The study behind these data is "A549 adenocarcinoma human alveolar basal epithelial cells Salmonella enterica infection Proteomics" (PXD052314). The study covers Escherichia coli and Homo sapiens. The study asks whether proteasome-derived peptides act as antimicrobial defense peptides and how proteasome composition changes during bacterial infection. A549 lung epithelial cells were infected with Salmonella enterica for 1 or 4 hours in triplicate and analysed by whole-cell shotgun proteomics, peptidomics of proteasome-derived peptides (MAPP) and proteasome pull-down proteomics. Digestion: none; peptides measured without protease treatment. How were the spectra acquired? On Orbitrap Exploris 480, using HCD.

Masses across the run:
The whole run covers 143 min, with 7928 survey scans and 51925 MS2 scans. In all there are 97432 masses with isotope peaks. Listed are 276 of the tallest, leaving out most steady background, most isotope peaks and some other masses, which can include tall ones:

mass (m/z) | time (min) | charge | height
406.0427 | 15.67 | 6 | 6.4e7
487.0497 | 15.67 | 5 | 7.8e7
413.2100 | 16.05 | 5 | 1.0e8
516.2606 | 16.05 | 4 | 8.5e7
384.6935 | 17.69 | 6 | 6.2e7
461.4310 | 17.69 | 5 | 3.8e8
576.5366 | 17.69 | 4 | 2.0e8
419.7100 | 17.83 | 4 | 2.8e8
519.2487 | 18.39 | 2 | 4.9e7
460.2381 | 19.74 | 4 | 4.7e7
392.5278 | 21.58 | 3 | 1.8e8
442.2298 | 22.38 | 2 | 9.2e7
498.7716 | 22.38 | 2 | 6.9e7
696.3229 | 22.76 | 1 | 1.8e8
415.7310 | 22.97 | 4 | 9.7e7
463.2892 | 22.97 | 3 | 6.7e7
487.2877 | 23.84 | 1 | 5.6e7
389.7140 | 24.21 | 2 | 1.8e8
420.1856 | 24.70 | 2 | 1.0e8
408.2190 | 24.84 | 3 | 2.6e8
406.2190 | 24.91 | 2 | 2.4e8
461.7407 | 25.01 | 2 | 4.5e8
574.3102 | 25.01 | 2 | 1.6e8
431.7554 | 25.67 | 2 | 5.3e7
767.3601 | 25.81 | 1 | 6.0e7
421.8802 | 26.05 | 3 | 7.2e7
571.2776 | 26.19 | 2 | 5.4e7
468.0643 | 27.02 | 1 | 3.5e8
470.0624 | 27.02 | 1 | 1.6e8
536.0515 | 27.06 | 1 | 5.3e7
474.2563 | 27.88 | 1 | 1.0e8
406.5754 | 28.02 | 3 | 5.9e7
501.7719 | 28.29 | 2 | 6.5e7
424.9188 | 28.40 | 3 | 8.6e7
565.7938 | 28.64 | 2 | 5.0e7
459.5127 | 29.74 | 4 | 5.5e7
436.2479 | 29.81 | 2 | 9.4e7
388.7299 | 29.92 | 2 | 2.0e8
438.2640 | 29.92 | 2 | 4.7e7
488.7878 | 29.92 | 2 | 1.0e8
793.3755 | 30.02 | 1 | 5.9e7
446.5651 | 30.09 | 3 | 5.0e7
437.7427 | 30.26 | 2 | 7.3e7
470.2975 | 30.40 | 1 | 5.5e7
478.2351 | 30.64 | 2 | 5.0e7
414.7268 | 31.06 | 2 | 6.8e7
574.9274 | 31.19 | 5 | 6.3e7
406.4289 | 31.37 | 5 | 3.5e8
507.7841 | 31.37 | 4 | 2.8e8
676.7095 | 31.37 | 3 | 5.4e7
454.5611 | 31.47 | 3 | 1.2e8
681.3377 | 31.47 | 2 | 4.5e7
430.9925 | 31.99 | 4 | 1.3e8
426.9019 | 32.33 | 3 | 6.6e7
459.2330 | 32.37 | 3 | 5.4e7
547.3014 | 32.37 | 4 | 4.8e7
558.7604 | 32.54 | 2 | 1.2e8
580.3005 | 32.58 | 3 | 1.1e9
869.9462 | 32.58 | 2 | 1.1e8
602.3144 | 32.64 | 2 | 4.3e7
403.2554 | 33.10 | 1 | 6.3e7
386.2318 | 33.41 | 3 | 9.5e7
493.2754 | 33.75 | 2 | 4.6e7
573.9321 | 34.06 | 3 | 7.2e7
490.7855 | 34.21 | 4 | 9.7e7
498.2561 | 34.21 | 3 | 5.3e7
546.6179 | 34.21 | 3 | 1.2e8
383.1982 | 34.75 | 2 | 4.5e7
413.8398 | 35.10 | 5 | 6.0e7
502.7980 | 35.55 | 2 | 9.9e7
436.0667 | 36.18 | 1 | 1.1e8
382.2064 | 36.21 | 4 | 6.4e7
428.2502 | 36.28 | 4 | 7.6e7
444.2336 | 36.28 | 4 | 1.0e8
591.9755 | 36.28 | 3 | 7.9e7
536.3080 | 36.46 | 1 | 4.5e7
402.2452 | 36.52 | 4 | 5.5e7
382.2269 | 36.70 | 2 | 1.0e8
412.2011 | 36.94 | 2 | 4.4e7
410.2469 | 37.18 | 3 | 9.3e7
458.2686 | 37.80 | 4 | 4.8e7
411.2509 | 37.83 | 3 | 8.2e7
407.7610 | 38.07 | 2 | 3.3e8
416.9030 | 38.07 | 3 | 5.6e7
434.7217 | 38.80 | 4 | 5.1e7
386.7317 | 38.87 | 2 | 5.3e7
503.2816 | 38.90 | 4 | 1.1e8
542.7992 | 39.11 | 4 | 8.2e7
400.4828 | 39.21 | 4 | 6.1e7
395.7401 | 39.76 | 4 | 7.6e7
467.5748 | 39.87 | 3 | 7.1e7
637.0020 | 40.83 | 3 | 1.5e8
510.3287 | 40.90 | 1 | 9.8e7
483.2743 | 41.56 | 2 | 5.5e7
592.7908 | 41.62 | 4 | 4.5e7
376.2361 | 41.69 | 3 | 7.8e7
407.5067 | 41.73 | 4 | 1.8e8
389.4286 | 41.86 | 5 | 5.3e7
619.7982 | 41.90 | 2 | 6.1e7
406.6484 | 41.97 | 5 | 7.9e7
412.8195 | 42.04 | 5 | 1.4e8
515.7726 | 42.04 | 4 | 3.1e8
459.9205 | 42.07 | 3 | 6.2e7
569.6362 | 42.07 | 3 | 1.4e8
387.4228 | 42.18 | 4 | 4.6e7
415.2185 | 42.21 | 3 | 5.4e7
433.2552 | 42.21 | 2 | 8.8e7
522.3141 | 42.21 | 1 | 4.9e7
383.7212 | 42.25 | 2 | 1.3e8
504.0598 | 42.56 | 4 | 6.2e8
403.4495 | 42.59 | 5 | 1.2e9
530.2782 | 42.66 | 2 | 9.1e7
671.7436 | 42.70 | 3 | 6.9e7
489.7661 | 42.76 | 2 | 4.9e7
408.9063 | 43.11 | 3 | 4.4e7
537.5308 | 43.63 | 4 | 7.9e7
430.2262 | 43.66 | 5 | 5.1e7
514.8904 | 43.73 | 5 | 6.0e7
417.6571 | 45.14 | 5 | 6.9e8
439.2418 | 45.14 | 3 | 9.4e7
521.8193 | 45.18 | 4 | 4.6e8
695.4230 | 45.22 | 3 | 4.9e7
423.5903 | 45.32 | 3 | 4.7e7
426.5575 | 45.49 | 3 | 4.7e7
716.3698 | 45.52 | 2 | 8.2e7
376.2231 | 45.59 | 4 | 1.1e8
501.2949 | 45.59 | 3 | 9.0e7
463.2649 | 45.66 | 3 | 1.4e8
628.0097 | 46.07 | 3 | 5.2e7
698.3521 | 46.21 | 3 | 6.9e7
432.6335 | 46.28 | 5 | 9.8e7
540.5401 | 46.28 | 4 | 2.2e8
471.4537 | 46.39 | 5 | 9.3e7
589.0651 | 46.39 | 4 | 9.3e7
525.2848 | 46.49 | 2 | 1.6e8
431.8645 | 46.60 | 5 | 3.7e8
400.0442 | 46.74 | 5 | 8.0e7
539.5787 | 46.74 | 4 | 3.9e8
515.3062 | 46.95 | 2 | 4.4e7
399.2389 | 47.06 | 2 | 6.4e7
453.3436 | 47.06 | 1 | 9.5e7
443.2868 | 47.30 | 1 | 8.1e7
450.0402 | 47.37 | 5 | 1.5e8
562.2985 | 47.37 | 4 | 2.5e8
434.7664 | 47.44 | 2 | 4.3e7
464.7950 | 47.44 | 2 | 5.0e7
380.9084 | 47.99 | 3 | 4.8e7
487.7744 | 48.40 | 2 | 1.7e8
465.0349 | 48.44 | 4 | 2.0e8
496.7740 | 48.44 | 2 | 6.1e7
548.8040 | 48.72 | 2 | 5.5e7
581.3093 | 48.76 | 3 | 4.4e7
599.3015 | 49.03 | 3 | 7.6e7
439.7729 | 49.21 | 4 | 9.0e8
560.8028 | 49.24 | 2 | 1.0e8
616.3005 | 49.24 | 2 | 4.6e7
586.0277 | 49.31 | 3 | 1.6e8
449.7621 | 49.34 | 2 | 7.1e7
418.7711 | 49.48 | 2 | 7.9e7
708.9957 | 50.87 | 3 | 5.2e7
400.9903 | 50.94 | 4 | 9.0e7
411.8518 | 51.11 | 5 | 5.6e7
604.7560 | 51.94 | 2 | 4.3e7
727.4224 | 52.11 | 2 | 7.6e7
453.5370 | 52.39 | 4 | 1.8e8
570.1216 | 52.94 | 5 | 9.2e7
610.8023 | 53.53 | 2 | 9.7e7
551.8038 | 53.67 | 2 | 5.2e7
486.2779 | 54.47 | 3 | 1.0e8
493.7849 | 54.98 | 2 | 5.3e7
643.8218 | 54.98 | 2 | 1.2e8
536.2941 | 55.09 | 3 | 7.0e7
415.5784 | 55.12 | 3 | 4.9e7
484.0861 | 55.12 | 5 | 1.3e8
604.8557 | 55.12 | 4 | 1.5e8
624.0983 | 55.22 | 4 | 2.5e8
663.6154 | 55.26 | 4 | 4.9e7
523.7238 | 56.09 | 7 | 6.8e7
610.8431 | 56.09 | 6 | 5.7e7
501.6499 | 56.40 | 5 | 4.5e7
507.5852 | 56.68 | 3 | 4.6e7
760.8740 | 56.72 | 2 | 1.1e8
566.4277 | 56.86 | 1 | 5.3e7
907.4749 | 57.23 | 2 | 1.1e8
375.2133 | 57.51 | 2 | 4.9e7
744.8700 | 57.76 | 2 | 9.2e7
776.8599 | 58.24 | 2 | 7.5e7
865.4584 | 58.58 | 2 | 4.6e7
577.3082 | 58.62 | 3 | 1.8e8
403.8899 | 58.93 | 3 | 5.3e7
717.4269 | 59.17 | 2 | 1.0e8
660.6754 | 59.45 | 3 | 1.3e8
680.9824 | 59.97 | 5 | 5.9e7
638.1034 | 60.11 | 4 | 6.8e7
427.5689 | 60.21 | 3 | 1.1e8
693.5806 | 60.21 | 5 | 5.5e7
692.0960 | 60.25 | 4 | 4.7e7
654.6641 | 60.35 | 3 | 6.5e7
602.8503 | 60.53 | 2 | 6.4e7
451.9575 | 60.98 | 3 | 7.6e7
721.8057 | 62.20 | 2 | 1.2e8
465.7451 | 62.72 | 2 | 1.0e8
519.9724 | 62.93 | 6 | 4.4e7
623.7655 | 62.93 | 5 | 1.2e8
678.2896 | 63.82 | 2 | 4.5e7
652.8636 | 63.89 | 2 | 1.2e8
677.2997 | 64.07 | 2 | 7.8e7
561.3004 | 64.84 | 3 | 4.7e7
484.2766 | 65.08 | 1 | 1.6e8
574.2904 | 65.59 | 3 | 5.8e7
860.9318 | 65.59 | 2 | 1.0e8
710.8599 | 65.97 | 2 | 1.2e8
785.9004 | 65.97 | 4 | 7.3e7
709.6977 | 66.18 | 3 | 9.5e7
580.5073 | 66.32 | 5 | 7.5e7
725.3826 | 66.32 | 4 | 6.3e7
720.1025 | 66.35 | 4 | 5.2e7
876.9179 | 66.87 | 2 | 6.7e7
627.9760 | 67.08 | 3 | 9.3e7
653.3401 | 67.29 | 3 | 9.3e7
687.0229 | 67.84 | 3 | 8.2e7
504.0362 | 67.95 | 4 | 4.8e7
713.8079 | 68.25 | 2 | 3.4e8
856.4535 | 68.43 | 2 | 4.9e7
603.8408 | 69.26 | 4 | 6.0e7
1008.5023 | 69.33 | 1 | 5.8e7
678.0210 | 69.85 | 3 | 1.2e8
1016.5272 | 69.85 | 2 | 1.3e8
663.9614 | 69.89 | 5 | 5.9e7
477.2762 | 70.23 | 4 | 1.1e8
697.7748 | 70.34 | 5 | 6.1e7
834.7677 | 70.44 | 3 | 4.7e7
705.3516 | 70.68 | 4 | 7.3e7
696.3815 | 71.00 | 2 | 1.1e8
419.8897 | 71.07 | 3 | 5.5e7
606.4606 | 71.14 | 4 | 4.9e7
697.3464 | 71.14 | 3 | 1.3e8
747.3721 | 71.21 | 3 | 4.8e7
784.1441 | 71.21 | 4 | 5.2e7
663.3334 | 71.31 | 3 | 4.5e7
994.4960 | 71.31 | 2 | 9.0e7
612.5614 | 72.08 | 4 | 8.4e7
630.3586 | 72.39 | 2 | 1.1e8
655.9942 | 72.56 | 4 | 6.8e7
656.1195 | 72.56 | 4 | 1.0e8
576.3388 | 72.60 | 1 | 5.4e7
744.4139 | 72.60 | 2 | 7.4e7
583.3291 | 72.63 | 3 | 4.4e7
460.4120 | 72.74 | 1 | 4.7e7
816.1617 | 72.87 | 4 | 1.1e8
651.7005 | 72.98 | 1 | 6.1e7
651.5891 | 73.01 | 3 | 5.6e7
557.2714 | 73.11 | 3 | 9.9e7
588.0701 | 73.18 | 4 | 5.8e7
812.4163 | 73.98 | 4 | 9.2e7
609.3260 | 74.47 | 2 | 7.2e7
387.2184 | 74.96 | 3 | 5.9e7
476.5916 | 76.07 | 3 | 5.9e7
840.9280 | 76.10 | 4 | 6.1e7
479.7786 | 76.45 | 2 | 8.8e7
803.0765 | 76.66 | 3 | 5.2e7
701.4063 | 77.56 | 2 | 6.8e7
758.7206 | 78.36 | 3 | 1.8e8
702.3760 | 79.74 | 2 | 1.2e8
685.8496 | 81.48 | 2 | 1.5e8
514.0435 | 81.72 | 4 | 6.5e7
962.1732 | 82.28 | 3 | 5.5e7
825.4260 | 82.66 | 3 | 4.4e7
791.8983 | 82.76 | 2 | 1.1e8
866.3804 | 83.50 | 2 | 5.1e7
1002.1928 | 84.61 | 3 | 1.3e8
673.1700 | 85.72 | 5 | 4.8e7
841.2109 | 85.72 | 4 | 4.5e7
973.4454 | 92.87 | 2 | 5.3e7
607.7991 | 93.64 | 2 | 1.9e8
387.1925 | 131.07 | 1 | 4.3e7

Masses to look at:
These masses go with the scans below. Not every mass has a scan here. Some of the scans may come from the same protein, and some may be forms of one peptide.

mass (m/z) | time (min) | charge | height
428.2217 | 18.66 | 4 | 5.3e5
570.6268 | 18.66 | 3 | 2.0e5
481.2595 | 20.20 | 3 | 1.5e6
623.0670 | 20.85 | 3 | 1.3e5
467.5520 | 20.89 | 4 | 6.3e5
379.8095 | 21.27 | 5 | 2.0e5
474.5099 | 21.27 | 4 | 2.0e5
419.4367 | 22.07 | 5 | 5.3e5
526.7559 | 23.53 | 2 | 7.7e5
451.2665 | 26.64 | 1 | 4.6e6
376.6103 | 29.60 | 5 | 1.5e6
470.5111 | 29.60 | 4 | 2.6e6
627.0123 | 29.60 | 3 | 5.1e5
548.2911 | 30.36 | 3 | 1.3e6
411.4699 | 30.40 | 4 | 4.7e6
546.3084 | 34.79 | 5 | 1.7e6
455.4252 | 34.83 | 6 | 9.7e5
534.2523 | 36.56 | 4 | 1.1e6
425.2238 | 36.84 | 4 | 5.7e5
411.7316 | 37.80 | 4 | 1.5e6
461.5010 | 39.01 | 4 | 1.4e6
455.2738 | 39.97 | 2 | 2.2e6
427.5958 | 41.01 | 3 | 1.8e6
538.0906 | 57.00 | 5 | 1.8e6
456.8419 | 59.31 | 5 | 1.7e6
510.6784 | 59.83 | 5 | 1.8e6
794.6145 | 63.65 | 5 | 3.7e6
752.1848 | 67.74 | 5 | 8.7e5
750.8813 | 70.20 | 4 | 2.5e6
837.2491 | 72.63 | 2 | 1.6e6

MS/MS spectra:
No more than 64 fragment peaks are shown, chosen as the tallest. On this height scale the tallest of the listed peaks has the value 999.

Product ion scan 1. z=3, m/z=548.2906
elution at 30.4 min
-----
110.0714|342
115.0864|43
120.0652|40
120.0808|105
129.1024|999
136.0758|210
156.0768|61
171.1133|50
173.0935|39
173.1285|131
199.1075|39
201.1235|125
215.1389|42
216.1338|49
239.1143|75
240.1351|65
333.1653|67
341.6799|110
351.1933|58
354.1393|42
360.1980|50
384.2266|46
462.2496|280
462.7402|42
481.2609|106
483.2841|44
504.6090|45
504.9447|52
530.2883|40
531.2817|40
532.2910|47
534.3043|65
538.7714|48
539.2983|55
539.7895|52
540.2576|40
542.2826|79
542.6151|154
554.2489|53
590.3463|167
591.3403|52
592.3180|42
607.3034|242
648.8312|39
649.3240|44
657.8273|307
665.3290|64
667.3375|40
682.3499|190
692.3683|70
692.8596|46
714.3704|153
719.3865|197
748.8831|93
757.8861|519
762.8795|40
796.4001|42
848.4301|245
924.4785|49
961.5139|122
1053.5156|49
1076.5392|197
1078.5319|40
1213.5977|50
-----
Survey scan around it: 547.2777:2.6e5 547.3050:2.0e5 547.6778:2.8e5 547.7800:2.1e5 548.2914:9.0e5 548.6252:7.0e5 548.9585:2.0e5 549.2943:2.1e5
Fragment ions: 757.8861 -> y13(2+), 110.0714 -> imm(H), 657.8273 -> y11(2+), 462.2496 -> y4, 848.4301 -> y7, 607.3034 -> y10(2+), 719.3865 -> y6, 1076.5392 -> y9, 682.3499 -> b6, 590.3463 -> y5, 542.6151 -> precursor-NH3(3+), 714.3704 -> y12(2+), 173.1285 -> SI-CO internal, 201.1235 -> SI internal, 961.5139 -> y8, 341.6799 -> b6(2+), 481.2609 -> y8(2+), 748.8831 -> y13-H2O(2+), 542.2826 -> precursor-H2O(3+), 239.1143 -> TH internal, 333.1653 -> b6-NH3(2+), 665.3290 -> b6-NH3, 351.1933 -> y6-H2O(2+), 1213.5977 -> y10, 360.1980 -> y6(2+), 924.4785 -> b8, 1053.5156 -> b9, 216.1338 -> b2, 538.7714 -> y9(2+), 462.7402 -> b8(2+), 215.1389 -> IT internal, 354.1393 -> THD internal, 199.1075 -> b2-NH3
Hits:
1) KSITHDIEEKGVRM - confident, 99%

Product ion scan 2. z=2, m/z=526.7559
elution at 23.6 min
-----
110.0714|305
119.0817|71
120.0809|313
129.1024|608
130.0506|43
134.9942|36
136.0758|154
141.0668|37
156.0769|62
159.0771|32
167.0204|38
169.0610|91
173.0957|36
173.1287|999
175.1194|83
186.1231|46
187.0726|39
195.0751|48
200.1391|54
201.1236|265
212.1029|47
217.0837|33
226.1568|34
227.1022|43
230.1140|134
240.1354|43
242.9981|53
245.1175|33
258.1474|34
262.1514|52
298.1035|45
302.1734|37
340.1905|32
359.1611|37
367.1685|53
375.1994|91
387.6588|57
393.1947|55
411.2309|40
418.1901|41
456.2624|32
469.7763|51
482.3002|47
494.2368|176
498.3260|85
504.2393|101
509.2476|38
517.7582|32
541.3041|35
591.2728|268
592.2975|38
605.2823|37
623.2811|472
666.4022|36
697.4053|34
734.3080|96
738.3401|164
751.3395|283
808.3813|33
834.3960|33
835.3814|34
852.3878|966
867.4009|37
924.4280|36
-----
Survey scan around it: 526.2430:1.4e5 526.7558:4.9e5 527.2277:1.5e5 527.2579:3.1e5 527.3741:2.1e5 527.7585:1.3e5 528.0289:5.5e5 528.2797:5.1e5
Fragment ions: 173.1287 -> a2, 852.3878 -> y7, 623.2811 -> y5, 751.3395 -> y6, 201.1236 -> b2, 494.2368 -> y4, 230.1140 -> TQ internal, 734.3080 -> y6-NH3, 175.1194 -> y1, 393.1947 -> y3, 367.1685 -> y6-H2O(2+), 262.1514 -> y2, 212.1029 -> TQ-H2O internal, 418.1901 -> y7-NH3(2+), 302.1734 -> b3, 517.7582 -> precursor-H2O(2+)
Hits:
1) SITQETMSR - confident, 99%
Likely also present: EGEFSEARE [z=2] - 187.0726 -> b2, 375.1994 -> y3, 504.2393 -> y4, 591.2728 -> y5, 738.3401 -> y6

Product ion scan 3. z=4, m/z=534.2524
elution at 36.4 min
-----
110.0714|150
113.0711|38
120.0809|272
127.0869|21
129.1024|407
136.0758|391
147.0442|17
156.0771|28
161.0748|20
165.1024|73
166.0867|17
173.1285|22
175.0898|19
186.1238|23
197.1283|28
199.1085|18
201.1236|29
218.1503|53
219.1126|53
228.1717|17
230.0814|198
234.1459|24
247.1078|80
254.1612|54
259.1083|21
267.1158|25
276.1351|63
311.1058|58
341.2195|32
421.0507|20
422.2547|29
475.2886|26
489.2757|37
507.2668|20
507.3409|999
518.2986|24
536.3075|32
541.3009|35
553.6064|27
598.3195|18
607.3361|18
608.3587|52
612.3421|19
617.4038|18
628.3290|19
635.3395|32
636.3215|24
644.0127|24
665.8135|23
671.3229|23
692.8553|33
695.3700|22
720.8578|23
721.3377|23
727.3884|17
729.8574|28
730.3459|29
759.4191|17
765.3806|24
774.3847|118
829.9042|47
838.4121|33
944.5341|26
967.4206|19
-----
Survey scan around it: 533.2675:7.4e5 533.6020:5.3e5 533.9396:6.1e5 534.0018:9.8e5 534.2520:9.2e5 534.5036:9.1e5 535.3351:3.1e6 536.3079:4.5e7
Fragment ions: no assignments
Hits: no reliable match

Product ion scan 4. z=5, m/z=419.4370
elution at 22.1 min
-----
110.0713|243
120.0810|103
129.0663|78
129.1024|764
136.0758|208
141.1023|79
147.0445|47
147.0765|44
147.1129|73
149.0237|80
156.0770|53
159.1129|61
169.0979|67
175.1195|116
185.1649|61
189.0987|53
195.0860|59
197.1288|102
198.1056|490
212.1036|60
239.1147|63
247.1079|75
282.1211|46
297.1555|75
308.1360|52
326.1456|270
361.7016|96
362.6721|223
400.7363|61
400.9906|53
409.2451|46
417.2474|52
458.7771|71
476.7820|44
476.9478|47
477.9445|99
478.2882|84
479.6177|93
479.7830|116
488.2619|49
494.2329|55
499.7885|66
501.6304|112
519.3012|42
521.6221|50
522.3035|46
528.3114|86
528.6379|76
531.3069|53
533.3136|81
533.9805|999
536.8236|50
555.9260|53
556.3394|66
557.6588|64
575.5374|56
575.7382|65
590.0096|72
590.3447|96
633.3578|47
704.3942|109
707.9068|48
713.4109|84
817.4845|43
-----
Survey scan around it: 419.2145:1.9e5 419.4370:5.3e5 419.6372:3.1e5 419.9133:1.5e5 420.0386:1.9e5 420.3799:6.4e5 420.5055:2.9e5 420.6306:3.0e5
Fragment ions: 533.9805 -> y14(3+), 326.1456 -> b3, 110.0713 -> imm(H), 175.1195 -> y1, 501.6304 -> y13(3+), 477.9445 -> y12(3+), 590.3447 -> PAPAPR internal, 590.0096 -> y16(3+), 557.6588 -> y15(3+), 239.1147 -> b2, 212.1036 -> b4(2+), 494.2329 -> b5, 531.3069 -> y4, 308.1360 -> b3-H2O, 521.6221 -> b15(3+), 707.9068 -> y12-NH3(2+), 519.3012 -> PAPRP internal
Hits:
1) HTSPAPAPRPTPRPVPMKR - probable, 90%

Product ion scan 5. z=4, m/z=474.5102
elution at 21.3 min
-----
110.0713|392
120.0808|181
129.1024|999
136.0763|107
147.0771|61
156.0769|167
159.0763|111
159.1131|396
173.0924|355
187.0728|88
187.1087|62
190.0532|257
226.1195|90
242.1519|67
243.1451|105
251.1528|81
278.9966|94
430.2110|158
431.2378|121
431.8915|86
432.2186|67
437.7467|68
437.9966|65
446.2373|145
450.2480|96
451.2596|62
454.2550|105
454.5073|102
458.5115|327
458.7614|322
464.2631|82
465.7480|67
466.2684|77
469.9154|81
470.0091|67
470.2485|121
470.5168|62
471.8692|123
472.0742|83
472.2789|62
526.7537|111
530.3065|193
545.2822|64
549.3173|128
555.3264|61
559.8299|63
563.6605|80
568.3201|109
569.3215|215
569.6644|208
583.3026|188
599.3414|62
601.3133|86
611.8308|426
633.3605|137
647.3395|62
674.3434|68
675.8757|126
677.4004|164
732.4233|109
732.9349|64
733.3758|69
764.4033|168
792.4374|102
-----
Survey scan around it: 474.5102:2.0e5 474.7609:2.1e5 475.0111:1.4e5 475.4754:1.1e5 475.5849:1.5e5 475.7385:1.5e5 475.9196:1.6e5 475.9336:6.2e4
Fragment ions: 611.8308 -> y10(2+), 458.5115 -> precursor-CH4SO(4+), 458.7614 -> precursor-CH4SO(4+) 13C, 190.0532 -> b1, 569.3215 -> y14(3+), 120.0808 -> imm(F), 677.4004 -> y5, 549.3173 -> y4, 675.8757 -> y11(2+), 470.2485 -> precursor-NH3(4+), 568.3201 -> y9(2+), 732.4233 -> y12(2+), 792.4374 -> y6, 450.2480 -> y3, 470.0091 -> precursor-H2O(4+), 545.2822 -> b4
Hits:
1) (ac)-M(ox)NKLKSSQKDKVRQF - confident, 99%

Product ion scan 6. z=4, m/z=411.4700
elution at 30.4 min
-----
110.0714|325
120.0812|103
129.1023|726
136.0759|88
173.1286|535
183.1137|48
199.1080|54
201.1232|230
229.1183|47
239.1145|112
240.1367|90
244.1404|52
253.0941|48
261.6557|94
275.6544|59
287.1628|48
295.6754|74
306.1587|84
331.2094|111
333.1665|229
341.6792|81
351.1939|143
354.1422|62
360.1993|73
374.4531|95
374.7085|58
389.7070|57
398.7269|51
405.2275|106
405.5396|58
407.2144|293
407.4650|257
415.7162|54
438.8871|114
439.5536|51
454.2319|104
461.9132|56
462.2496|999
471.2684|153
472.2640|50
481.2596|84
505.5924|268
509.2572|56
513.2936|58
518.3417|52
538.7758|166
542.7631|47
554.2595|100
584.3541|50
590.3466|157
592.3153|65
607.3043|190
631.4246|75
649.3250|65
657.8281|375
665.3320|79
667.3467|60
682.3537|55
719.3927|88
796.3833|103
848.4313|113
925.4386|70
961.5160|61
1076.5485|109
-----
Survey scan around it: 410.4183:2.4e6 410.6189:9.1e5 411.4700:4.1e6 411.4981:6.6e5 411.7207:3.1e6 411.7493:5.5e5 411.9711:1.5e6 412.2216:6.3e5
The same neutral mass as scan 1, at another charge and at about the same time. The peaks in common include scan 1's y6(2+), y7, y8, y8(2+), y9, y9(2+), y10(2+) and y11(2+).
Fragment ions: 462.2496 -> y4, 173.1286 -> SI-CO internal, 657.8281 -> y11(2+), 110.0714 -> imm(H), 407.2144 -> precursor-NH3(4+), 505.5924 -> y13(3+), 407.4650 -> precursor-NH3(4+) 13C, 201.1232 -> SI internal, 333.1665 -> b6-NH3(2+), 607.3043 -> y10(2+), 538.7758 -> y9(2+), 590.3466 -> y5, 351.1939 -> y6-H2O(2+), 438.8871 -> y11(3+), 848.4313 -> y7, 239.1145 -> TH internal, 1076.5485 -> y9, 405.2275 -> y3, 454.2319 -> b8-NH3(2+), 719.3927 -> y6, 481.2596 -> y8(2+), 306.1587 -> y2, 341.6792 -> b6(2+), 665.3320 -> b6-NH3, 295.6754 -> y5(2+), 360.1993 -> y6(2+), 354.1422 -> THD internal, 961.5160 -> y8, 275.6544 -> b5-NH3(2+), 389.7070 -> b7-NH3(2+), 682.3537 -> b6, 199.1080 -> b2-NH3, 415.7162 -> y7-H2O(2+), 253.0941 -> HD internal, 287.1628 -> y5-NH3(2+), 183.1137 -> SI-H2O internal, 229.1183 -> DI internal
Hits:
1) KSITHDIEEKGVRM - confident, 99%
Likely also present: SRLNLNNTVLSKRK [z=4] - 244.1404 -> b2, 471.2684 -> b4, 518.3417 -> y4, 584.3541 -> b5, 631.4246 -> y5

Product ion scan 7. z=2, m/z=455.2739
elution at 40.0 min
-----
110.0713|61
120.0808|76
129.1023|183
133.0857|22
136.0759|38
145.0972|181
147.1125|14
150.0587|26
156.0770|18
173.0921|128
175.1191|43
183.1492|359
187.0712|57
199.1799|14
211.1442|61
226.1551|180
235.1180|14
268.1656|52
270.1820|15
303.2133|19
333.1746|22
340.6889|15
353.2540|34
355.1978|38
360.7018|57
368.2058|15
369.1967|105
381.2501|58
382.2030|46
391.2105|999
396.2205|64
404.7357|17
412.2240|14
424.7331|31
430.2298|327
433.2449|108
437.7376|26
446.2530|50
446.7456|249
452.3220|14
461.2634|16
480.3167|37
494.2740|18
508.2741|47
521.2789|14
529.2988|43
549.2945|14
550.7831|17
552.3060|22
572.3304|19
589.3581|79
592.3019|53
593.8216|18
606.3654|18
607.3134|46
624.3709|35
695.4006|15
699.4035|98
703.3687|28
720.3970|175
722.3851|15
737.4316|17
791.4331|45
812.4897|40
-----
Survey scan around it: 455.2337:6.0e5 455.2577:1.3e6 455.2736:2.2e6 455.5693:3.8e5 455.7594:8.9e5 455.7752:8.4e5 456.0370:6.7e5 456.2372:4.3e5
Fragment ions: 183.1492 -> a2, 430.2298 -> y4, 699.4035 -> y7, 211.1442 -> b2, 381.2501 -> b4, 187.0712 -> y2-H2O, 268.1656 -> b3, 529.2988 -> y5, 812.4897 -> y8, 355.1978 -> PKE internal, 480.3167 -> b5, 624.3709 -> y6-H2O, 353.2540 -> a4, 333.1746 -> y3, 270.1820 -> GLV internal, 452.3220 -> a5
Hits:
1) PIGLVPKEG - probable, 95%

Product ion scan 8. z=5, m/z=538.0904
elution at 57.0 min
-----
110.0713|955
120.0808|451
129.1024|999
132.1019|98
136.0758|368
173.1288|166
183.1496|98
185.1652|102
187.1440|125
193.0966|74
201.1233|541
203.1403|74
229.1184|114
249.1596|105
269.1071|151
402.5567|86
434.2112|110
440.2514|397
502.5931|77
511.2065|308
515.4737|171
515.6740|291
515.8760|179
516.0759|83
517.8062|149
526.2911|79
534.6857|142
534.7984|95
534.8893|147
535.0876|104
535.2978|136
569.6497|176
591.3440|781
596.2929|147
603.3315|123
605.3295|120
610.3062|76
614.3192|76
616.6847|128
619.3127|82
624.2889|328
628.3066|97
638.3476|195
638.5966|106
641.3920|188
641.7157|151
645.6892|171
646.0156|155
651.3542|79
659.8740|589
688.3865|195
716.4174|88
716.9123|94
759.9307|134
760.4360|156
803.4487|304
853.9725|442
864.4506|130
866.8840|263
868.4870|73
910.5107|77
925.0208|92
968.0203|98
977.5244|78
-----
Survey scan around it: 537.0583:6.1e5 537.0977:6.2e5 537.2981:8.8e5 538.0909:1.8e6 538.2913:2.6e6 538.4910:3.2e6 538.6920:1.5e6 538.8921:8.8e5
Fragment ions: 110.0713 -> imm(H), 591.3440 -> y9(2+), 659.8740 -> y10(2+), 201.1233 -> SI internal, 120.0808 -> imm(F), 853.9725 -> y14(2+), 440.2514 -> y10(3+), 136.0758 -> imm(Y), 624.2889 -> b5, 511.2065 -> b4, 803.4487 -> y13(2+), 688.3865 -> y17(3+), 569.6497 -> y14(3+), 645.6892 -> y16(3+), 173.1288 -> SI-CO internal, 760.4360 -> y12(2+) 13C, 269.1071 -> b2, 517.8062 -> y8(2+), 534.8893 -> precursor-NH3(5+) 13C, 534.6857 -> precursor-NH3(5+), 759.9307 -> y12(2+), 229.1184 -> DI internal, 434.2112 -> b7(2+), 535.0876 -> precursor-NH3(5+) 13C2, 132.1019 -> y1, 968.0203 -> y16(2+), 628.3066 -> b11(2+), 716.4174 -> y11(2+), 651.3542 -> y10-NH3(2+), 502.5931 -> b13(3+), 910.5107 -> y15(2+)
Hits:
1) HMQNIKDITSSIHFEAYRVKRL - confident, 99%

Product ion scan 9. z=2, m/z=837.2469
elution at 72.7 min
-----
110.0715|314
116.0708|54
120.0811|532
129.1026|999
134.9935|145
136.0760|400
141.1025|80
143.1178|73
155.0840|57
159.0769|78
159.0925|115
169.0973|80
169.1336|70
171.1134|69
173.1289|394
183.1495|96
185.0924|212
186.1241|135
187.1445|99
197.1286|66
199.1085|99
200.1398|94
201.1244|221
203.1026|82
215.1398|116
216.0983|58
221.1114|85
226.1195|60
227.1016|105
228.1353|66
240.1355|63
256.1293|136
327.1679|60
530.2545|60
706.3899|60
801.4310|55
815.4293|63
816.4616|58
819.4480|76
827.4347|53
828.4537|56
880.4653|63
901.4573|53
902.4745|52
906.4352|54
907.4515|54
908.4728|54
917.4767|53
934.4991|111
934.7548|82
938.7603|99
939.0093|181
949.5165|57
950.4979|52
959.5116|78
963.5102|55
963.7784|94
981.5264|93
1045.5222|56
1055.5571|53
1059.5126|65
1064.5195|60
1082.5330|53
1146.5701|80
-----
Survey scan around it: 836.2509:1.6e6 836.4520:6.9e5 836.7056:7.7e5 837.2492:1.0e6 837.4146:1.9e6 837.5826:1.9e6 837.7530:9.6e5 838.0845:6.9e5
Fragment ions: no assignments
Hits: none found

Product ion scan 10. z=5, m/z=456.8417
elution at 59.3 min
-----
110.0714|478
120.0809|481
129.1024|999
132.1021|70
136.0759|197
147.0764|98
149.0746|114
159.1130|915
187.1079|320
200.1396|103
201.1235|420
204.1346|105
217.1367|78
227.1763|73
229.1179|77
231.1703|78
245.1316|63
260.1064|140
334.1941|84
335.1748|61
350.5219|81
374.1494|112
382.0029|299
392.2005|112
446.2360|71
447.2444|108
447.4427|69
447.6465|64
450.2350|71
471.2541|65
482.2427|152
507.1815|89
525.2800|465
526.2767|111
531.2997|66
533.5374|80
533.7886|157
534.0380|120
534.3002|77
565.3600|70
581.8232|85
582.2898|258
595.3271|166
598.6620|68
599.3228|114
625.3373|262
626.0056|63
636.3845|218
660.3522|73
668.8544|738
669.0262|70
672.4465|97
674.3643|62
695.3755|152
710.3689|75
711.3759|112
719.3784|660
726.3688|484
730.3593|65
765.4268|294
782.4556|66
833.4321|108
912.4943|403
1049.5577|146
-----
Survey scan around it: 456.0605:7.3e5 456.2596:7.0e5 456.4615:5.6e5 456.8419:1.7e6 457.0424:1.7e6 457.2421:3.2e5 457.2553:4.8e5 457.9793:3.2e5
Fragment ions: 129.1024 -> y1-H2O, 668.8544 -> y11(2+), 719.3784 -> y12(2+), 120.0809 -> imm(F), 110.0714 -> imm(H), 525.2800 -> y8(2+), 201.1235 -> SI internal, 912.4943 -> y7, 765.4268 -> y6, 625.3373 -> y10(2+), 636.3845 -> y5, 136.0759 -> imm(Y), 1049.5577 -> y8, 260.1064 -> b2, 374.1494 -> b3, 833.4321 -> y14(2+), 581.8232 -> y9(2+), 350.5219 -> y8(3+), 229.1179 -> DI internal, 710.3689 -> y12-H2O(2+), 446.2360 -> y11(3+), 598.6620 -> y15(3+), 471.2541 -> NIKD internal, 730.3593 -> b6, 674.3643 -> y17(3+)
Hits:
1) MQNIKDITSSIHFEAYRVK - confident, 99%

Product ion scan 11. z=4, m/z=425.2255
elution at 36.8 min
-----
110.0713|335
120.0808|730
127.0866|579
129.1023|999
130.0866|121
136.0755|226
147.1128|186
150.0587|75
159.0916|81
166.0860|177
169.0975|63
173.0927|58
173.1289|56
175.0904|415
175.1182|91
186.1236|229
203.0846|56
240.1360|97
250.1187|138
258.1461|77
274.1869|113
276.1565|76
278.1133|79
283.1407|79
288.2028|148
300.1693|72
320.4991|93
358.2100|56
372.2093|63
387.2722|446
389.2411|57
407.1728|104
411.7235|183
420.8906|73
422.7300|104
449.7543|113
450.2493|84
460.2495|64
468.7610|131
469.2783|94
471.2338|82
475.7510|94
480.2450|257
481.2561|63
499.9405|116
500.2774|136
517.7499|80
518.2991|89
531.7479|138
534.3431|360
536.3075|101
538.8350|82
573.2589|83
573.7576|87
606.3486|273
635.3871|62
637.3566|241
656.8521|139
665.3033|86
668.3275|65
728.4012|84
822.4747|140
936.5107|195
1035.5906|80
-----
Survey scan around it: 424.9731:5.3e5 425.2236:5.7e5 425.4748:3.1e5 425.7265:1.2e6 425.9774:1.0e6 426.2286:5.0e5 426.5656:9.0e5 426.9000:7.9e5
Fragment ions: 387.2722 -> y3, 110.0713 -> imm(H), 500.2774 -> b4, 274.1869 -> y2, 240.1360 -> b2-H2O, 175.1182 -> y1, 517.7499 -> b9-NH3(2+), 258.1461 -> b2
Hits:
1) KEIETHQGQEMLVR - unlikely, 20%
2) KGAFFQFREPESVR - unlikely, 20%
More than one sequence is compatible with the scan.

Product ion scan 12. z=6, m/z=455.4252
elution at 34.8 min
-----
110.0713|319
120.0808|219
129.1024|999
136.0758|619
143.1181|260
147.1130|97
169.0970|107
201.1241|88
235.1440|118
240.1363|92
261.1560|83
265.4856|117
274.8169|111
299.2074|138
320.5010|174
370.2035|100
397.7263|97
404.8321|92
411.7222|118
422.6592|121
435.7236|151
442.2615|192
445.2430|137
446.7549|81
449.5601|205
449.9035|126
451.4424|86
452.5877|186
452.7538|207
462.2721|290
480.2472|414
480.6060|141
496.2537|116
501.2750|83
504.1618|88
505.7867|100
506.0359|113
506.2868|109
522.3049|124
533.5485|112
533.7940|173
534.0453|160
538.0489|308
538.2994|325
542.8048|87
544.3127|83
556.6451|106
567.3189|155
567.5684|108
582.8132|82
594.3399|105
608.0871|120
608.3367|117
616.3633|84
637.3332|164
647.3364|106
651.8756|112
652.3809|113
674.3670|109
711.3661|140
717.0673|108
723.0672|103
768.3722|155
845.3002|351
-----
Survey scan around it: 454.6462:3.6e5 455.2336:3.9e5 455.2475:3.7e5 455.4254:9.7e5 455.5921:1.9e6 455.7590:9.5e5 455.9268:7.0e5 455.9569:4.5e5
Fragment ions: 129.1024 -> y1-H2O, 136.0758 -> imm(Y), 110.0713 -> imm(H), 462.2721 -> b4, 452.7538 -> precursor-NH3(6+) 13C, 452.5877 -> precursor-NH3(6+), 480.6060 -> y12(3+), 299.2074 -> b3, 445.2430 -> b4-NH3, 652.3809 -> y11(2+) 13C, 651.8756 -> y11(2+), 169.0970 -> b2-NH3, 556.6451 -> y14(3+), 594.3399 -> y15(3+), 723.0672 -> y18(3+), 147.1130 -> y1, 616.3633 -> y10(2+), 544.3127 -> b5-NH3, 261.1560 -> y2
Hits:
1) KGLYVEEKIVEHAEKQRTLSKNK - probable, 90%
Likely also present: KETHVMDYRAL [z=3] - 496.2537 -> b4, 522.3049 -> y4, 637.3332 -> y5, 768.3722 -> y6

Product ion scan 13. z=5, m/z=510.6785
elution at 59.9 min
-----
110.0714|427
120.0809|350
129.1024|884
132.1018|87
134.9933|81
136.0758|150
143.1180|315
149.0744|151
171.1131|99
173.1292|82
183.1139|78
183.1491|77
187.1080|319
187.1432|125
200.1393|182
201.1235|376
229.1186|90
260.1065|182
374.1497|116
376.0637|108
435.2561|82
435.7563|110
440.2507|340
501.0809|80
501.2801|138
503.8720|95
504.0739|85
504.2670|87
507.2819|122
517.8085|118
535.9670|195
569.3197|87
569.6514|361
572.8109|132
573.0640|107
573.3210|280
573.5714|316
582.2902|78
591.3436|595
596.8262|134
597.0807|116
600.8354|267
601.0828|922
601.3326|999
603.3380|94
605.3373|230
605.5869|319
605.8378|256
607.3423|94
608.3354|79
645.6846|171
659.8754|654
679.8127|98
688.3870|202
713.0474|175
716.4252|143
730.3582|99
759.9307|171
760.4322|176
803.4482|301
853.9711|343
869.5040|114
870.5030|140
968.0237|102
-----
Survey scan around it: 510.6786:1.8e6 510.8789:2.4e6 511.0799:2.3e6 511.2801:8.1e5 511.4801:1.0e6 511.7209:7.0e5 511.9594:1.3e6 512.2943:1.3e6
Against scan 8, the neutral mass is about 137.06 Da lighter. Shared peaks include that scan's y10(3+), y12(2+), y13(2+), y14(2+), y14(3+), y16(2+), y16(3+) and y17(3+). Moved by the same mass: scan 8's b4 to 374.1497 (b3 here).
Fragment ions: 659.8754 -> y10(2+), 591.3436 -> y9(2+), 110.0714 -> imm(H), 569.6514 -> y14(3+), 120.0809 -> imm(F), 853.9711 -> y14(2+), 440.2507 -> y10(3+), 803.4482 -> y13(2+), 688.3870 -> y17(3+), 535.9670 -> y13(3+), 200.1393 -> y3-NH3(2+), 260.1065 -> b2, 760.4322 -> y12(2+) 13C, 759.9307 -> y12(2+), 645.6846 -> y16(3+), 136.0758 -> imm(Y), 517.8085 -> y8(2+), 374.1497 -> b3, 968.0237 -> y16(2+), 730.3582 -> b6, 607.3423 -> y15(3+), 132.1018 -> y1
Hits:
1) MQNIKDITSSIHFEAYRVKRL - confident, 99%

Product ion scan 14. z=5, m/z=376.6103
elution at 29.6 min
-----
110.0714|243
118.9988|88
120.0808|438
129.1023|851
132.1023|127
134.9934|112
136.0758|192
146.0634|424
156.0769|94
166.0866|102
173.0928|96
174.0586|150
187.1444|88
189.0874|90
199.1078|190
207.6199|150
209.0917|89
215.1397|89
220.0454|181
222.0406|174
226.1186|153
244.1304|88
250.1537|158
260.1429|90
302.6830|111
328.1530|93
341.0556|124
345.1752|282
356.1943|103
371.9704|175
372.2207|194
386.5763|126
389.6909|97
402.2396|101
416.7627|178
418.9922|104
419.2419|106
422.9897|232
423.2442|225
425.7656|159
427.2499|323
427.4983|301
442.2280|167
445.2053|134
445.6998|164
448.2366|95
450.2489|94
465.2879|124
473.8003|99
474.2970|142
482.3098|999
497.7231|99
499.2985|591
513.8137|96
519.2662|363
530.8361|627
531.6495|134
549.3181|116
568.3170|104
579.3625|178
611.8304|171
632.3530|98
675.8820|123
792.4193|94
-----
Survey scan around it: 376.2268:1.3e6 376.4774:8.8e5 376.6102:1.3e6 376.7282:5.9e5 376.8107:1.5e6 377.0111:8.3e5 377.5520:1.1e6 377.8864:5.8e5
Against scan 5, the neutral mass is about 16.00 Da lighter. Shared peaks include scan 5's y3, y4, y9(2+), y10(2+) and y11(2+). Shifted by that mass: scan 5's b1 to 174.0586.
Fragment ions: 120.0808 -> imm(F), 146.0634 -> a1, 611.8304 -> y10(2+), 174.0586 -> b1, 675.8820 -> y11(2+), 549.3181 -> y4, 568.3170 -> y9(2+), 166.0866 -> y1, 450.2489 -> y3
Hits:
1) (ac)-MNKLKSSQKDKVRQF - probable, 90%

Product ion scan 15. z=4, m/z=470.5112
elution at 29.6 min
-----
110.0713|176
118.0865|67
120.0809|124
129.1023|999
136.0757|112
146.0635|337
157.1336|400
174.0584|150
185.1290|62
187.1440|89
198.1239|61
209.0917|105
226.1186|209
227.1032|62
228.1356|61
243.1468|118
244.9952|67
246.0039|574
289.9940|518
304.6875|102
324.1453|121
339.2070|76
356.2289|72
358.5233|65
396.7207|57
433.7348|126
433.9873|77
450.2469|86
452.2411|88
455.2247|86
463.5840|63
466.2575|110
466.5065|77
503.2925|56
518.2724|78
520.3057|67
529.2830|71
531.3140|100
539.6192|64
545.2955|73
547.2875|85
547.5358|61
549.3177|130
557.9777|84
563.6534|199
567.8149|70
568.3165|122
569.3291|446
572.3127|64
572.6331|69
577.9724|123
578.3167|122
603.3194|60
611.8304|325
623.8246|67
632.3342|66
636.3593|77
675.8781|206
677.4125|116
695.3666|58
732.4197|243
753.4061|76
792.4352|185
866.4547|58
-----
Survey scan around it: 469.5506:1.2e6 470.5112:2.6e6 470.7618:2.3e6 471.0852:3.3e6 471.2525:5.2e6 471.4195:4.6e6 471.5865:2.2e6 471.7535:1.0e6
Same neutral mass as scan 14, in a different charge state and at about the same time. The peaks in common include scan 14's b1, y3, y4, y9(2+), y10(2+) and y11(2+).
Fragment ions: 569.3291 -> y14(3+), 146.0635 -> a1, 611.8304 -> y10(2+), 732.4197 -> y12(2+), 675.8781 -> y11(2+), 792.4352 -> y6, 174.0584 -> b1, 549.3177 -> y4, 120.0809 -> imm(F), 568.3165 -> y9(2+), 677.4125 -> y5, 466.2575 -> precursor-NH3(4+), 531.3140 -> y13(3+), 450.2469 -> y3, 466.5065 -> precursor-NH3(4+) 13C, 339.2070 -> y5(2+), 356.2289 -> NKL internal, 529.2830 -> b4, 603.3194 -> y10-NH3(2+), 396.7207 -> y6(2+)
Hits:
1) (ac)-MNKLKSSQKDKVRQF - confident, 99%

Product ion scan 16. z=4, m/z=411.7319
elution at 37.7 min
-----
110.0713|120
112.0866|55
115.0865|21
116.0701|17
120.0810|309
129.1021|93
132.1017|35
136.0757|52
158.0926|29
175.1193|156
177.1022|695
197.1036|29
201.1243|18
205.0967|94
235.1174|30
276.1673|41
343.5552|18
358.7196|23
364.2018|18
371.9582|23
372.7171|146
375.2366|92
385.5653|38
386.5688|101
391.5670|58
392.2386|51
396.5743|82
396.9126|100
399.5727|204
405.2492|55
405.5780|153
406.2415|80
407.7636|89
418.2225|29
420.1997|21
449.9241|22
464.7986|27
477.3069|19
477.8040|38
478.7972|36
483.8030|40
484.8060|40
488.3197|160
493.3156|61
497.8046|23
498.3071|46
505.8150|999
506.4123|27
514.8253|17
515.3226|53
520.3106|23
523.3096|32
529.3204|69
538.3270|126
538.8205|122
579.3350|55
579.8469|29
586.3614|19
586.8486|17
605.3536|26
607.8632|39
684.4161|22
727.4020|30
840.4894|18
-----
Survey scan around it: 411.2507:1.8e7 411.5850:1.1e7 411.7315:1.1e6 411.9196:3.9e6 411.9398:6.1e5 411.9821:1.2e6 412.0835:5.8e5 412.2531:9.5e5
Fragment ions: 112.0866 -> imm(R-NH3), 484.8060 -> b9(2+), 727.4020 -> b7, 158.0926 -> b3(2+), 197.1036 -> b2-NH3, 520.3106 -> b10(2+), 364.2018 -> b7(2+), 840.4894 -> b8
Hits:
1) RGTLADILKAAGATTAN - probable, 85%

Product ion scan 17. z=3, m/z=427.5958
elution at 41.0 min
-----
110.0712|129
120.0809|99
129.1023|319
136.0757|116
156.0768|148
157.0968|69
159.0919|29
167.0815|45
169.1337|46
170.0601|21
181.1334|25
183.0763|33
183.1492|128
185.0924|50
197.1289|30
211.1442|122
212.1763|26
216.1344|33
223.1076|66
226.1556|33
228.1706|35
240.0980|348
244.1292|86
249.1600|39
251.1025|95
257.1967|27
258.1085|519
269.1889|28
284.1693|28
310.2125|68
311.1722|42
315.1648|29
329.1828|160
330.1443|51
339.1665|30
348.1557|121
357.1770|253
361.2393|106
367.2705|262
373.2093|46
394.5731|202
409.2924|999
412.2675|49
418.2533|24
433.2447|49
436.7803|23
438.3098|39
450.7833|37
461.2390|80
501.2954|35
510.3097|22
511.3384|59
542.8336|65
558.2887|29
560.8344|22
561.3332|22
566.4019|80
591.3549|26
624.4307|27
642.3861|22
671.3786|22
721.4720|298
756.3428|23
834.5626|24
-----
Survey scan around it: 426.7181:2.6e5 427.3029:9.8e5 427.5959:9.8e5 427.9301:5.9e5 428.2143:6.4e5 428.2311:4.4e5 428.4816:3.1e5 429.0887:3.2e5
Fragment ions: 721.4720 -> y6, 394.5731 -> y10(3+), 156.0768 -> y1, 110.0712 -> imm(H), 136.0757 -> imm(Y), 361.2393 -> y6(2+), 542.8336 -> y9(2+), 511.3384 -> y4, 412.2675 -> y3, 169.1337 -> a2, 197.1289 -> b2, 284.1693 -> y2, 624.4307 -> y5, 591.3549 -> y10(2+), 834.5626 -> y7
Hits:
1) VPSYIPLVKKH - confident, 99%

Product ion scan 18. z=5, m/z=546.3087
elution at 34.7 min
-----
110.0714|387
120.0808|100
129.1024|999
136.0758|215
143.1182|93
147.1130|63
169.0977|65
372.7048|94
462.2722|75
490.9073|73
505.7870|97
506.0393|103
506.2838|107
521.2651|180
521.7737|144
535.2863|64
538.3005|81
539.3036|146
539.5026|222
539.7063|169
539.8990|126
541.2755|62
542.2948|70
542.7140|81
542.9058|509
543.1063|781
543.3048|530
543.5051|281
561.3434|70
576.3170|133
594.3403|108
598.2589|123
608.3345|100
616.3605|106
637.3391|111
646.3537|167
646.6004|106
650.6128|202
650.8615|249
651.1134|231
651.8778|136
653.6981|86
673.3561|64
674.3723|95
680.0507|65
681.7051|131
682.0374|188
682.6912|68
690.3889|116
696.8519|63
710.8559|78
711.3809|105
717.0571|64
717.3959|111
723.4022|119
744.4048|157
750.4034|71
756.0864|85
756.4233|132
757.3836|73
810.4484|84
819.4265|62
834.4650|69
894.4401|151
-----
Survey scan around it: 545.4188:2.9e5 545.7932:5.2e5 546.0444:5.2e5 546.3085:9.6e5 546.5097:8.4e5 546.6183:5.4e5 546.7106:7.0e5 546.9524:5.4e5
The same neutral mass as scan 12, at another charge and at about the same time. The peaks in common include that scan's b4, y1, y10(2+), y11(2+) and y15(3+).
Fragment ions: 129.1024 -> y1-H2O, 543.1063 -> precursor-NH3(5+) 13C, 543.3048 -> precursor-NH3(5+) 13C2, 542.9058 -> precursor-NH3(5+), 110.0714 -> imm(H), 543.5051 -> precursor-NH3(5+) 13C3, 136.0758 -> imm(Y), 651.8778 -> y11(2+), 756.4233 -> y19(3+) 13C, 690.3889 -> b6, 594.3403 -> y15(3+), 616.3605 -> y10(2+), 756.0864 -> y19(3+), 810.4484 -> y20(3+), 542.7140 -> precursor-H2O(5+), 462.2722 -> b4, 561.3434 -> b5, 834.4650 -> y14(2+), 169.0977 -> b2-NH3, 673.3561 -> b6-NH3, 147.1130 -> y1, 819.4265 -> b7
Hits:
1) KGLYVEEKIVEHAEKQRTLSKNK - confident, 99%

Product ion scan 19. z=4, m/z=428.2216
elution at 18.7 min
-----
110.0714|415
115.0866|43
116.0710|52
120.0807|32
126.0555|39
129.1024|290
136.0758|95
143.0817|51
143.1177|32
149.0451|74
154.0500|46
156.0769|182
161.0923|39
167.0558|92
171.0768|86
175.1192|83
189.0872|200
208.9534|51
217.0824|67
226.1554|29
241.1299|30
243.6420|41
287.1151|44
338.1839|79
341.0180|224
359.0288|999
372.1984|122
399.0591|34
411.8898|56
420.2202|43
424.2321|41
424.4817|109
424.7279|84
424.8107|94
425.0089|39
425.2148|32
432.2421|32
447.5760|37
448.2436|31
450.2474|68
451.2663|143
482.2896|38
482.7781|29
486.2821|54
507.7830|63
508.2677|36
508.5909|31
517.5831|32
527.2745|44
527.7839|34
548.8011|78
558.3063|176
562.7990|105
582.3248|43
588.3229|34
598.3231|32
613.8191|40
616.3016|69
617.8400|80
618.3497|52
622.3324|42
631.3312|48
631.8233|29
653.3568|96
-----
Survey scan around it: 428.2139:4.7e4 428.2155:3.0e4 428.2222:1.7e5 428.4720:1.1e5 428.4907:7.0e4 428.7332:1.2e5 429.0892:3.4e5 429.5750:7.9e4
Fragment ions: 110.0714 -> imm(H), 189.0872 -> a2, 156.0769 -> y1, 653.3568 -> y12(2+), 617.8400 -> y11(2+), 217.0824 -> b2, 287.1151 -> y2, 582.3248 -> y10(2+), 482.2896 -> y8(2+)
Hits:
1) SESTAAAEHKGKIIMH - probable, 90%

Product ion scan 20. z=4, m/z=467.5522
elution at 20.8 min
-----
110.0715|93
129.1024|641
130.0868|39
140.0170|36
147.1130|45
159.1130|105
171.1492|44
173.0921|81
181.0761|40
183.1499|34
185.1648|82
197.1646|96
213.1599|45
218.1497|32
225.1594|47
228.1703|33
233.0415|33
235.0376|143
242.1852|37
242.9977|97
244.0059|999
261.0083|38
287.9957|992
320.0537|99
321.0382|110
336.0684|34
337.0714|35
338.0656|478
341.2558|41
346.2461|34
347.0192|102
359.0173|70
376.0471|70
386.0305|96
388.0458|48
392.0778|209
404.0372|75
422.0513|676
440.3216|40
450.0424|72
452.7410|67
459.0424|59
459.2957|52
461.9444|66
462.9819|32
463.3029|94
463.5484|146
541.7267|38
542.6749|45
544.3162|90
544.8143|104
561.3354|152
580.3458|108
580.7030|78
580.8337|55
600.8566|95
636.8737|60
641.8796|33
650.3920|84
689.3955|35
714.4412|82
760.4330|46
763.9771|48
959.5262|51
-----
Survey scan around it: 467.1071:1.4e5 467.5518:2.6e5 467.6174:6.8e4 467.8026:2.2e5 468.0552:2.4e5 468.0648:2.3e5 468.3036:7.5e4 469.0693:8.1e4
Fragment ions: 129.1024 -> y1-H2O, 561.3354 -> y5, 544.8143 -> y10(2+) 13C, 600.8566 -> y11(2+), 544.3162 -> y10(2+), 650.3920 -> y12(2+), 714.4412 -> y13(2+), 959.5262 -> y9, 763.9771 -> y14(2+), 225.1594 -> b2-NH3, 760.4330 -> y7, 542.6749 -> y15(3+), 147.1130 -> y1, 341.2558 -> b3, 440.3216 -> b4, 130.0868 -> y1-NH3, 242.1852 -> b2, 689.3955 -> y6, 346.2461 -> y3, 641.8796 -> y12-NH3(2+), 218.1497 -> y2
Hits:
1) KIVVKVLKAQAQSQKAK - probable, 90%

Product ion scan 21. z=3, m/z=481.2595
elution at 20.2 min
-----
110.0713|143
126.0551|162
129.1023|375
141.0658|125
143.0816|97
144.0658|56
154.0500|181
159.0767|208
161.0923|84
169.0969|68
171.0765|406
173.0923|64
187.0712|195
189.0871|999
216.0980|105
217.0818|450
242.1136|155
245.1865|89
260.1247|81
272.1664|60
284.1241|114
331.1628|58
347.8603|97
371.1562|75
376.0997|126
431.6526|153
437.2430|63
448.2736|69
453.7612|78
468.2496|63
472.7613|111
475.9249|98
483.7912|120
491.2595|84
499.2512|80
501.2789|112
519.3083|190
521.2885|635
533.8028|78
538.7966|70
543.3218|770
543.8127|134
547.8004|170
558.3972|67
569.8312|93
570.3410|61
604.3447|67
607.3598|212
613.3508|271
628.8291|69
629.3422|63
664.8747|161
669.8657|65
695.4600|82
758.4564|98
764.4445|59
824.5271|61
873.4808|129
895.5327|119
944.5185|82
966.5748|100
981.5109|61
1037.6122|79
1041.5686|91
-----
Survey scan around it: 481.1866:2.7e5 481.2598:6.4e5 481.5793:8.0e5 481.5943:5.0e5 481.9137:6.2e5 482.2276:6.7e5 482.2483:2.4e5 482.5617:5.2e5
Relative to scan 19, this peptide measures about 268.10 Da lighter. Shared peaks include that scan's b2. Shifted by that mass, divided by the ion's charge: scan 19's y10(2+) to 448.2736 (y8(2+) here), y11(2+) to 483.7912 (y9(2+) here), y12(2+) to 519.3083 (y10(2+) here).
Fragment ions: 189.0871 -> a2, 217.0818 -> b2, 613.3508 -> y12(2+), 519.3083 -> y10(2+), 242.1136 -> STA-H2O internal, 110.0713 -> imm(H), 483.7912 -> y9(2+), 895.5327 -> y8, 966.5748 -> y9, 569.8312 -> y11(2+), 245.1865 -> y2, 695.4600 -> y6, 260.1247 -> STA internal, 1037.6122 -> y10, 448.2736 -> y8(2+), 604.3447 -> y12-H2O(2+), 558.3972 -> y5, 331.1628 -> STAA internal
Hits:
1) SESTAAAEHKGKII - confident, 99%
Likely also present: GETNPADSKPGTIR [z=3] - 187.0712 -> b2, 543.3218 -> y5, 758.4564 -> y7, 873.4808 -> y8, 944.5185 -> y9, 1041.5686 -> y10

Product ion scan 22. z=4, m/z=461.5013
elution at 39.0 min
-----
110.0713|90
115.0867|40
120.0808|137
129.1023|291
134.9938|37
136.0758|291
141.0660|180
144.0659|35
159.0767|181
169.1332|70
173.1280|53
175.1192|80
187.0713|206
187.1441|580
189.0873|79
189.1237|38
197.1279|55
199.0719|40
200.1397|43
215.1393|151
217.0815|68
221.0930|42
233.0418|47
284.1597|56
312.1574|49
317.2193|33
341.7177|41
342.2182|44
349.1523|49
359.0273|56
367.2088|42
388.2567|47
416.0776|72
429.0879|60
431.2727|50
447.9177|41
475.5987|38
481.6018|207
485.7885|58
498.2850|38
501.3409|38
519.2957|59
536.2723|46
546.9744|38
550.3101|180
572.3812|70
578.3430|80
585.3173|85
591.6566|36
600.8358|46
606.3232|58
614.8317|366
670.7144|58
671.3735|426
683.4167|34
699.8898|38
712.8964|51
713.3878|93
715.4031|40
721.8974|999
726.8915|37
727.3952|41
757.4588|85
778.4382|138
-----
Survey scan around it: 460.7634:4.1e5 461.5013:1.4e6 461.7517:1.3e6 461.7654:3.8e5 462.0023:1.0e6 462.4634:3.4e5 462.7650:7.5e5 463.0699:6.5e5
Fragment ions: 721.8974 -> y11(2+), 187.1441 -> TL-CO internal, 671.3735 -> y10(2+), 614.8317 -> y9(2+), 481.6018 -> y11(3+), 187.0713 -> b2, 159.0767 -> a2, 550.3101 -> y8(2+), 215.1393 -> TL internal, 778.4382 -> y12(2+), 120.0808 -> imm(F), 713.3878 -> y11-NH3(2+), 110.0713 -> imm(H), 175.1192 -> y1, 578.3430 -> y4, 189.0873 -> DT-CO internal, 217.0815 -> DT internal, 519.2957 -> y12(3+), 485.7885 -> y7(2+), 606.3232 -> y9-NH3(2+), 197.1279 -> TL-H2O internal, 712.8964 -> y11-H2O(2+), 431.2727 -> y3, 367.2088 -> y8(3+), 447.9177 -> y10(3+), 715.4031 -> y5, 199.0719 -> DT-H2O internal
Hits:
1) ADTLTLEERVHFKQR - confident, 99%

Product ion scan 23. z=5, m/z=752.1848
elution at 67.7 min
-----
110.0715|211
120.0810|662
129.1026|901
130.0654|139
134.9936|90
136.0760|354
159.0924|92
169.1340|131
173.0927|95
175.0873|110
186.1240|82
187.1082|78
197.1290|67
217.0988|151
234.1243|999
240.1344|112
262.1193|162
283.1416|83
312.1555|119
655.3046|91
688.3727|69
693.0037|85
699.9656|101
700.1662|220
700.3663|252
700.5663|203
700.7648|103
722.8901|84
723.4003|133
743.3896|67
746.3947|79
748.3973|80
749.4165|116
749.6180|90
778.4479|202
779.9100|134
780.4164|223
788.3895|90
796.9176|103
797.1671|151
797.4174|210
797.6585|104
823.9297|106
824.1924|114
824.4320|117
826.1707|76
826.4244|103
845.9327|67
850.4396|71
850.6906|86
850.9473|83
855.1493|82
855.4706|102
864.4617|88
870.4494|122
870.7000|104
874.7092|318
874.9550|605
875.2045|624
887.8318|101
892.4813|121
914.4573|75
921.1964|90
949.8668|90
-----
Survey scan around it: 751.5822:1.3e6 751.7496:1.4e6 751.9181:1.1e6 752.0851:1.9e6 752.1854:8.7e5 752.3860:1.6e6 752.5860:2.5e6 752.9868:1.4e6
Fragment ions: no assignments
Hits: none found

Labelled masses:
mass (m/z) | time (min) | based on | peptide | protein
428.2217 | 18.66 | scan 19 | SESTAAAEHKGKIIMH | PCK2
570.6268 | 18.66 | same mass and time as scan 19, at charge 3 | SESTAAAEHKGKIIMH | PCK2
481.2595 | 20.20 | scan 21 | SESTAAAEHKGKII | PCK2
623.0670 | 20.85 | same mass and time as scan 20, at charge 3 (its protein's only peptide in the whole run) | KIVVKVLKAQAQSQKAK | RPL34 (rests on one peptide)
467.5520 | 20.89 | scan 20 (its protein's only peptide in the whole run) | KIVVKVLKAQAQSQKAK | RPL34 (rests on one peptide)
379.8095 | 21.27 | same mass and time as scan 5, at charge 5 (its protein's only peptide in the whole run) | (ac)-M(ox)NKLKSSQKDKVRQF | DCUN1D1 (rests on one peptide)
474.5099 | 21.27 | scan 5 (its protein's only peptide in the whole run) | (ac)-M(ox)NKLKSSQKDKVRQF | DCUN1D1 (rests on one peptide)
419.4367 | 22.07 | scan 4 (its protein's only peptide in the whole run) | HTSPAPAPRPTPRPVPMKR | ARAP1 (rests on one peptide)
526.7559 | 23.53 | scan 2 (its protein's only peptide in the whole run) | SITQETMSR | MAPRE2 (rests on one peptide)
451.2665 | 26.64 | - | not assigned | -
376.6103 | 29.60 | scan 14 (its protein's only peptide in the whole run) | (ac)-MNKLKSSQKDKVRQF | DCUN1D1 (rests on one peptide)
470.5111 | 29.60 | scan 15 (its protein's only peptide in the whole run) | (ac)-MNKLKSSQKDKVRQF | DCUN1D1 (rests on one peptide)
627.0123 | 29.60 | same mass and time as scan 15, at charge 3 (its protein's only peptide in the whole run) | (ac)-MNKLKSSQKDKVRQF | DCUN1D1 (rests on one peptide)
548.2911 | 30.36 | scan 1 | KSITHDIEEKGVRM | SEPTIN9
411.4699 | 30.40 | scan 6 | KSITHDIEEKGVRM | SEPTIN9
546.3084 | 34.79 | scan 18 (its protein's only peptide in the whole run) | KGLYVEEKIVEHAEKQRTLSKNK | EFL1 (rests on one peptide)
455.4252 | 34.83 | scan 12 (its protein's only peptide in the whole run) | KGLYVEEKIVEHAEKQRTLSKNK | EFL1 (rests on one peptide)
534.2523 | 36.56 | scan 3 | not assigned | -
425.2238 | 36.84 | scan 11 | KEIETHQGQEMLVR (only a guess) | -
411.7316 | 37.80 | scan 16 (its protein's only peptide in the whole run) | RGTLADILKAAGATTAN | clpB (rests on one peptide)
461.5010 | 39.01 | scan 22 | ADTLTLEERVHFKQR | SEPTIN9
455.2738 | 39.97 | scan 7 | PIGLVPKEG | PCK2
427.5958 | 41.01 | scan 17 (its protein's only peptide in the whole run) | VPSYIPLVKKH | CPOX (rests on one peptide)
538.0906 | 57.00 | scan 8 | HMQNIKDITSSIHFEAYRVKRL | SEPTIN9
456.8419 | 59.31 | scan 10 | MQNIKDITSSIHFEAYRVK | SEPTIN9
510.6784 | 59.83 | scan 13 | MQNIKDITSSIHFEAYRVKRL | SEPTIN9
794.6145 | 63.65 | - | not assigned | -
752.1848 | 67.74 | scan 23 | not assigned | -
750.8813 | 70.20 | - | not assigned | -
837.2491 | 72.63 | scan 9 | not assigned | -

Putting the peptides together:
- Scans 1, 6, 8, 10, 13 and 22: 5 peptides of Septin-9 (SEPTIN9, Q9UHD8). These scans cover residues 343-356, 446-460 and 544-565 of its 586 residues.
- Scans 7, 19 and 21: 3 peptides of Phosphoenolpyruvate carboxykinase [GTP], mitochondrial (PCK2, Q16822). These scans cover residues 480-495 and 572-580 of its 640 residues.